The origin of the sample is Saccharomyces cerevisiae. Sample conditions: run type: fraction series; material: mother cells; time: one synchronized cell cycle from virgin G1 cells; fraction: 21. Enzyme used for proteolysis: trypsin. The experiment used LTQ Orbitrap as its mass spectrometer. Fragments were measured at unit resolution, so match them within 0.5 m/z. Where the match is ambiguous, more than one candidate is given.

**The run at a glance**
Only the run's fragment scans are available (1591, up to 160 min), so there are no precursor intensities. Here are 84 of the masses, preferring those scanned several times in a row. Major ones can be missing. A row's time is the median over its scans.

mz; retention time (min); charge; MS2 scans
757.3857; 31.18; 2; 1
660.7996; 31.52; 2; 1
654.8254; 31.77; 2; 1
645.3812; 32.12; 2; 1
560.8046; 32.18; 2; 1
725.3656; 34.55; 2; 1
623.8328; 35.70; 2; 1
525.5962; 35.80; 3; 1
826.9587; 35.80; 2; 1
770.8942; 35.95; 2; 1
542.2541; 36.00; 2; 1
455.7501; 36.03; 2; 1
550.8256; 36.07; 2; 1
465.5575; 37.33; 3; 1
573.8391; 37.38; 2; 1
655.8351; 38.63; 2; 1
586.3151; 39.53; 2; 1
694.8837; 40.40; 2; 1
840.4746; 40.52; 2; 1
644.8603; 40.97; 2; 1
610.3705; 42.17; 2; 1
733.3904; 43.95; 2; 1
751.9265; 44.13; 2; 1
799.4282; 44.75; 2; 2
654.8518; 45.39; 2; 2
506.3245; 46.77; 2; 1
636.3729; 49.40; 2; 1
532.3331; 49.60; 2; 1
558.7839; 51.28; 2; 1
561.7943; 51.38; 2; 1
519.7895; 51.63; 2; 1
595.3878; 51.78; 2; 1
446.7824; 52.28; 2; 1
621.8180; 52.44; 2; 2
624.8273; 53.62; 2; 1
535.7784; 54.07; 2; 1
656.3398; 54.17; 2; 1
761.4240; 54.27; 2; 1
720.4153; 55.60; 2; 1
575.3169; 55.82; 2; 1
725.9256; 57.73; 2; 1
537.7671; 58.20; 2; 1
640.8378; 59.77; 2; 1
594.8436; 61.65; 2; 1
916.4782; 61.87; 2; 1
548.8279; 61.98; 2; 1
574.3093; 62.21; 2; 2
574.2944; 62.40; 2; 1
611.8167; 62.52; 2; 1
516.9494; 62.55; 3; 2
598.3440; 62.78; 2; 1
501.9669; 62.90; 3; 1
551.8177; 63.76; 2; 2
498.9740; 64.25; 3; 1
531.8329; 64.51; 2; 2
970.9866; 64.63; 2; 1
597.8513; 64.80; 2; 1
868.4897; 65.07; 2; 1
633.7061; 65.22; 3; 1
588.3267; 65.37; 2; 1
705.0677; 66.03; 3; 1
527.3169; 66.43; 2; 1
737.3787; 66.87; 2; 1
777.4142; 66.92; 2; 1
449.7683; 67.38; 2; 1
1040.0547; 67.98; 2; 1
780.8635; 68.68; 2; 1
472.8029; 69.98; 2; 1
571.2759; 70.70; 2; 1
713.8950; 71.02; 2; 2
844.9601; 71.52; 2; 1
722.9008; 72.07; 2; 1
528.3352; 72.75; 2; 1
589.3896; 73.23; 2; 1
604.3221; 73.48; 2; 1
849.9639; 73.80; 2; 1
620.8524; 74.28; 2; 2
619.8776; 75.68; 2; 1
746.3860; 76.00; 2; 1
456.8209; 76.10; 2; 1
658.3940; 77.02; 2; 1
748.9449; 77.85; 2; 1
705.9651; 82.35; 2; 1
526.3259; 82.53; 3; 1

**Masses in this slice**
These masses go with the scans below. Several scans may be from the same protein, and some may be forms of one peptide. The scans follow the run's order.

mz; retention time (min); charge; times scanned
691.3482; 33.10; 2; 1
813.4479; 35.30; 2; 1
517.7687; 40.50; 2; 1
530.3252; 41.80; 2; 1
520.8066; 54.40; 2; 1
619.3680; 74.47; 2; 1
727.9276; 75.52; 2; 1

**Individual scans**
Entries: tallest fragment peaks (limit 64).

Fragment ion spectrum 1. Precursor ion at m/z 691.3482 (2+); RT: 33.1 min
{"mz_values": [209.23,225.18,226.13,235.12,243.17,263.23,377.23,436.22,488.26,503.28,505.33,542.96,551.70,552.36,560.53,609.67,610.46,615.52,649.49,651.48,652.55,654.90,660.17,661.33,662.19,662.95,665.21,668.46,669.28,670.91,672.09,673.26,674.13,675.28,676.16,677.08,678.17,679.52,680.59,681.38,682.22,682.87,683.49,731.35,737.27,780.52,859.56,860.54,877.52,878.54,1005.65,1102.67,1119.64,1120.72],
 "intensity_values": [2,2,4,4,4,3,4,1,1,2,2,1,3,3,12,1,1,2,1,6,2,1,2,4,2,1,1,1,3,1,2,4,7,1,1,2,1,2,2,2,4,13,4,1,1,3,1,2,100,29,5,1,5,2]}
Ions assigned:
a2	235.12
b2	263.23
b3	377.23
y8²⁺	503.28
y9²⁺	560.53
y5	651.48
y5 isotope	652.55
y6	780.52
y7-NH3	860.54
y7	877.52
y7 isotope	878.54
y8	1005.65
y9	1119.64
y9 isotope	1120.72
Peptide: YVNKPETNFNR, probability 99%
Protein: Serine/threonine-protein kinase BUR1 (SGV1, P23293)

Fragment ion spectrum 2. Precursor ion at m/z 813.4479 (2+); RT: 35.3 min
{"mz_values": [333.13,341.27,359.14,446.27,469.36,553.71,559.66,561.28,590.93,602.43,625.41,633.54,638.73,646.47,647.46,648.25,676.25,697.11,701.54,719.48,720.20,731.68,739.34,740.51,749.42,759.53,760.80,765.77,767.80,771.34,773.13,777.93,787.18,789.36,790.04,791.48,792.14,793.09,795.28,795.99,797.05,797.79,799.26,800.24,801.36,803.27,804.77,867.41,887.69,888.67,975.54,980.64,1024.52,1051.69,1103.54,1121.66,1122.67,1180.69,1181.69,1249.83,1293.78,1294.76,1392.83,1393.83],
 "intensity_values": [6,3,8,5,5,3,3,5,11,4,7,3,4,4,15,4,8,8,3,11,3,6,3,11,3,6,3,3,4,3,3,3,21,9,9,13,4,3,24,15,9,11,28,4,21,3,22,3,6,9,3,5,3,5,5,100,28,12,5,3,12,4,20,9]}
Ions assigned:
y3	333.13
b4-H2O	359.14
y4	446.27
b11²⁺	590.93
b6	602.43
y11²⁺	625.41
y6	646.47
b12²⁺	647.46
y13²⁺	719.48
b7	739.34
b14²⁺	740.51
y7	759.53
precursor-H2O²⁺	804.77
b8	867.41
y8	887.69
b9	980.64
y9	1024.52
b10	1051.69
y10	1121.66
y10 isotope	1122.67
b11	1180.69
b11 isotope	1181.69
y11	1249.83
b12	1293.78
b12 isotope	1294.76
b13	1392.83
b13 isotope	1393.83
Peptide: STSTKPHQIAEIVSK, probability 99%
Protein: Nucleolar pre-ribosomal-associated protein 2 (URB2, P47108)

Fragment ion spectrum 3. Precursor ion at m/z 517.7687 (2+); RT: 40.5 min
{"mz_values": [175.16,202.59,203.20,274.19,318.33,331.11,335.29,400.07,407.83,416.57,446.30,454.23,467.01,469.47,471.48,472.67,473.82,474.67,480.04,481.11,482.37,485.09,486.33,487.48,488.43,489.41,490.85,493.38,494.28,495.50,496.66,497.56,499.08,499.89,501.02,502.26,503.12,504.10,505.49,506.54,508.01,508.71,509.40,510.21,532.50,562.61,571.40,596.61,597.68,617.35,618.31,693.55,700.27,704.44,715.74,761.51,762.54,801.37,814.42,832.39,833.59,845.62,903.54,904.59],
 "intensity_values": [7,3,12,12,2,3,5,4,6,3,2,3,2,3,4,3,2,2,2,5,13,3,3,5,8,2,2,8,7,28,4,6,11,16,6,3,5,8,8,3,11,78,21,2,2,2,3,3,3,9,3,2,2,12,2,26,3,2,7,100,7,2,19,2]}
Ions assigned:
a2	175.16
b2	203.20
b3	274.19
b4	331.11
y4	454.23
precursor-H2O²⁺	508.71
y5	617.35
y5 isotope	618.31
y6	704.44
y7	761.51
y7 isotope	762.54
y8-H2O	814.42
y8	832.39
y9	903.54
y9 isotope	904.59
Peptide: MAAGSYLTSK[Label:13C(6)], probability 99%
Protein: Growth regulation protein (WHI2, P12611)

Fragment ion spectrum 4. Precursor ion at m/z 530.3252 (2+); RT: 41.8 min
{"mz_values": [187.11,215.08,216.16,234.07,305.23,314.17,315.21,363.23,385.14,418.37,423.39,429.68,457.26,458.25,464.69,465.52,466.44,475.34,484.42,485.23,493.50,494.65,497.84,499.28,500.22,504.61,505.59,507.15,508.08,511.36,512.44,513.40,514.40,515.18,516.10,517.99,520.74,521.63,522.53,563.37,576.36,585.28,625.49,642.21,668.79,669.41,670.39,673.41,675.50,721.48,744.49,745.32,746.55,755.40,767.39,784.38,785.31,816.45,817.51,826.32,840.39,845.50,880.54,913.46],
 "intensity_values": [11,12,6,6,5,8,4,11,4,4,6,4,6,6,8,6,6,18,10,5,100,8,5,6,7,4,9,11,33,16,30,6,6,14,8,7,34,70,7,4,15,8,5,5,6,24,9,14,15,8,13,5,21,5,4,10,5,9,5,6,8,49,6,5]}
Ions assigned:
a2	187.11
b2	215.08
b3	314.17
b4	385.14
y4-H2O	457.26
y4-NH3	458.25
b5-H2O	466.44
y4	475.34
b5	484.42
precursor-H2O²⁺	521.63
y5	576.36
b6	585.28
y6	675.50
y7	746.55
b8-H2O	767.39
y8	845.50
b9	913.46
Peptide: TIVAVTTVQK, probability 99%
Protein: Oxysterol-binding protein homolog 2 (OSH2, Q12451)

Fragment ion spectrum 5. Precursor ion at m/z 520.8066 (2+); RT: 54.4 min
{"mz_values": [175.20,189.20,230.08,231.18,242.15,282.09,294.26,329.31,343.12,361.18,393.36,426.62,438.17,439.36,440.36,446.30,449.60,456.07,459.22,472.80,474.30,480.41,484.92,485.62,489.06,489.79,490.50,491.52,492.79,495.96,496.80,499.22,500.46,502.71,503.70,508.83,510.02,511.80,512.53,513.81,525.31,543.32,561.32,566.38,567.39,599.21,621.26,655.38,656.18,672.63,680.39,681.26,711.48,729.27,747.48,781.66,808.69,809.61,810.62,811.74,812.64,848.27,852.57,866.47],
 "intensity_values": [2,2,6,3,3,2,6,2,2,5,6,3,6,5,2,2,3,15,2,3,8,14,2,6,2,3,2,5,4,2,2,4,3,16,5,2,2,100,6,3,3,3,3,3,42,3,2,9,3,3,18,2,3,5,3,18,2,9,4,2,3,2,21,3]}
Ions assigned:
b2	189.20
b3-H2O	242.15
y2	294.26
b4-H2O	343.12
b4	361.18
y3	393.36
b5	474.30
y4	480.41
precursor-H2O²⁺	511.80
b6-H2O	543.32
b6	561.32
y5	567.39
y6	680.39
y6 isotope	681.26
b8	747.48
y7	781.66
y8	852.57
Peptide: STATISSVLR[Label:13C(6)], probability 99%
Protein: Protein SLY1 (SLY1, P22213)

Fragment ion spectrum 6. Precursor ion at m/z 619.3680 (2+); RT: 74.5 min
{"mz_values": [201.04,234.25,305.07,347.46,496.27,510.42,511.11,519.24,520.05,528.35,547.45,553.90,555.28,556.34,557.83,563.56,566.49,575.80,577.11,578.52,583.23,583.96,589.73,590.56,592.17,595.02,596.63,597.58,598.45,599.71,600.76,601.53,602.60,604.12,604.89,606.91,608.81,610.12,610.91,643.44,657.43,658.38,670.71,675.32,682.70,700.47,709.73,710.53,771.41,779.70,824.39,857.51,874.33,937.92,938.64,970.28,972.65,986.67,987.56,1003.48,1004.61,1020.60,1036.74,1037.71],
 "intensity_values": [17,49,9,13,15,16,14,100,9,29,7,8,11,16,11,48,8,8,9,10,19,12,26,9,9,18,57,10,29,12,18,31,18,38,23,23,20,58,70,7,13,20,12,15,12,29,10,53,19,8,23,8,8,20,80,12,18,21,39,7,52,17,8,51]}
Ions assigned:
b5-H2O or y9-H2O²⁺	510.42
y9²⁺	519.24
b5	528.35
y5	563.56
y10²⁺	575.80
precursor-H2O²⁺	610.12
b6-H2O	657.43
b6-NH3	658.38
b6	675.32
y6	710.53
a8	857.51
y8	938.64
y9	1037.71
Peptide: SIVNNFPLISK[Label:13C(6)], probability 99%
Protein: Killer toxin-resistance protein 5 (KRE5, P22023)

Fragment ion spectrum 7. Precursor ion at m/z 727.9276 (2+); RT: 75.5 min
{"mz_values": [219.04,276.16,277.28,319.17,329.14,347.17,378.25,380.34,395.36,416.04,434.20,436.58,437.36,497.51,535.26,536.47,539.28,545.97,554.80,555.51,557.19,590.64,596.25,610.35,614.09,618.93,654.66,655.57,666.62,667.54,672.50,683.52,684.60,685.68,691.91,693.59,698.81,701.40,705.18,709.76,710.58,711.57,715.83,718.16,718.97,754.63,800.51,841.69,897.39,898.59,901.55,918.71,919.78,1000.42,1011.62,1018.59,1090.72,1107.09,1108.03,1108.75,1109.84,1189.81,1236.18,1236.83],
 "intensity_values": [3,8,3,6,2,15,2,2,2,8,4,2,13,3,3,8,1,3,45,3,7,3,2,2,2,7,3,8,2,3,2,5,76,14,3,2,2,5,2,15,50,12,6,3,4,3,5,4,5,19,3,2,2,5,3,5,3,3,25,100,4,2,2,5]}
Ions assigned:
b5	655.57
y6-H2O	667.54
y7	800.51
b7	898.59
b8	1011.62
Peptide: HQIYLDQLILAK, probability 90%
Protein: Guanine nucleotide exchange factor subunit RIC1 (RIC1, P40395)

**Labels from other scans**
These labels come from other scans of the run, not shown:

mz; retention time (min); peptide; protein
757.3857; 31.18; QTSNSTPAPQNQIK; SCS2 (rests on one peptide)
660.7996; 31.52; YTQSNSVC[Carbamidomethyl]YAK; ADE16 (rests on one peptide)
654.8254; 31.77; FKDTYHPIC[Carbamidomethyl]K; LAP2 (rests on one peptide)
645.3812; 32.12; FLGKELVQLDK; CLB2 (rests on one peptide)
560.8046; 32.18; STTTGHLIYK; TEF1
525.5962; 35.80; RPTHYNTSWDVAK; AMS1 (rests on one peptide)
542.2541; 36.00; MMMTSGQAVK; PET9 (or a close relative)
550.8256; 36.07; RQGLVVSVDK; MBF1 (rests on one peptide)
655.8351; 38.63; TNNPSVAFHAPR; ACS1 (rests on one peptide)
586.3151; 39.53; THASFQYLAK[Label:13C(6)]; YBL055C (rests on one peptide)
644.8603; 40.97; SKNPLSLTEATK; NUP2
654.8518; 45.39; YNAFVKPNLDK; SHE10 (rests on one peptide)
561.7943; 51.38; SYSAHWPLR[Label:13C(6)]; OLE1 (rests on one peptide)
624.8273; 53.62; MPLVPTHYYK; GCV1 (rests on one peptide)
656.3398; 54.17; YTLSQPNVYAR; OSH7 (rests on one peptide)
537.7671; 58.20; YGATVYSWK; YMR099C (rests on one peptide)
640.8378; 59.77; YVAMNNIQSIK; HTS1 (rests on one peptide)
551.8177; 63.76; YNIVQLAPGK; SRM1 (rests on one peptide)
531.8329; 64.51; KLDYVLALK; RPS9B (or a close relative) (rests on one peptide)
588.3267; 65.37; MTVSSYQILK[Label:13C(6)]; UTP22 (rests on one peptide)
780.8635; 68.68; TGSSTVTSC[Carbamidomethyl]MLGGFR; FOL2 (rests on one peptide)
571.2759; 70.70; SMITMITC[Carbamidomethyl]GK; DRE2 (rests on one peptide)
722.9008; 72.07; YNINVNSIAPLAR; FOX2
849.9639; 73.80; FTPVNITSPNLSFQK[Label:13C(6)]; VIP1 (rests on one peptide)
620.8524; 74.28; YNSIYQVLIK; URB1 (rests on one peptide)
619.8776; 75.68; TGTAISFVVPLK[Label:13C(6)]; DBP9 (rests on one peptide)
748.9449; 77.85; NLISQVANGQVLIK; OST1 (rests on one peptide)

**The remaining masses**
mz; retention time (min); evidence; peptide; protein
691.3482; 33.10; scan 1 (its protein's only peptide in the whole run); YVNKPETNFNR; SGV1 (rests on one peptide)
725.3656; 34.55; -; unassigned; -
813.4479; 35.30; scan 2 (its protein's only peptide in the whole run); STSTKPHQIAEIVSK; URB2 (rests on one peptide)
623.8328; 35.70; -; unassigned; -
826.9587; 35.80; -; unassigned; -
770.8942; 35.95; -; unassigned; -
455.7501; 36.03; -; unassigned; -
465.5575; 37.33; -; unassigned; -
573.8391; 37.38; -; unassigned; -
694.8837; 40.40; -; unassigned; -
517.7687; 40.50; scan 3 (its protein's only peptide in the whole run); MAAGSYLTSK[Label:13C(6)]; WHI2 (rests on one peptide)
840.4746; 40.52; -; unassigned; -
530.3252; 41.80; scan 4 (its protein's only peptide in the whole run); TIVAVTTVQK; OSH2 (rests on one peptide)
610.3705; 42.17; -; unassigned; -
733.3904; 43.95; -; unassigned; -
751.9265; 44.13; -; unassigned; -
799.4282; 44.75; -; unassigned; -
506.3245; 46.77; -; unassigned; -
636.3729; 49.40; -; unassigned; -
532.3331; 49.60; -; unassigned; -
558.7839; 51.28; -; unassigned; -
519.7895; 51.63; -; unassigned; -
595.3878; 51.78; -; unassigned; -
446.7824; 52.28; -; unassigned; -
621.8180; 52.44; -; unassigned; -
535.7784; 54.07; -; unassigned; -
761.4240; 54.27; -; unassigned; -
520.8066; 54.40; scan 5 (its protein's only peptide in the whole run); STATISSVLR[Label:13C(6)]; SLY1 (rests on one peptide)
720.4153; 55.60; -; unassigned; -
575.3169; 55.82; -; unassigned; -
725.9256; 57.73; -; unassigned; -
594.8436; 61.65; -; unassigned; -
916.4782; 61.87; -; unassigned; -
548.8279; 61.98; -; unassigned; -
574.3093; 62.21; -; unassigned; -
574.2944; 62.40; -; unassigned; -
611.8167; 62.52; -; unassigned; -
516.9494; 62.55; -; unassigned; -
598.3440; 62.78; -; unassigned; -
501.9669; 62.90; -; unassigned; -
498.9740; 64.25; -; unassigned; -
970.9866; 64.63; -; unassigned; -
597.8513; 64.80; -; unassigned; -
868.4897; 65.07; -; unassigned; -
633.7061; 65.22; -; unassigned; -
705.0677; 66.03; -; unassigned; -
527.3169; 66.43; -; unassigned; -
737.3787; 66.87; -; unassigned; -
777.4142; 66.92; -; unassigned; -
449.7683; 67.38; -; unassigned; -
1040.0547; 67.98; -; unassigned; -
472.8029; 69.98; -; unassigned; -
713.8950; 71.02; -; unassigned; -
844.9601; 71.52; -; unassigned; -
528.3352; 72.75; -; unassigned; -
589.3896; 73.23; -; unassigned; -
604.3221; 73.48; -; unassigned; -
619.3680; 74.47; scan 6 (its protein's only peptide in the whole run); SIVNNFPLISK[Label:13C(6)]; KRE5 (rests on one peptide)
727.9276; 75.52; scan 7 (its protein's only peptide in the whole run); HQIYLDQLILAK; RIC1 (rests on one peptide)
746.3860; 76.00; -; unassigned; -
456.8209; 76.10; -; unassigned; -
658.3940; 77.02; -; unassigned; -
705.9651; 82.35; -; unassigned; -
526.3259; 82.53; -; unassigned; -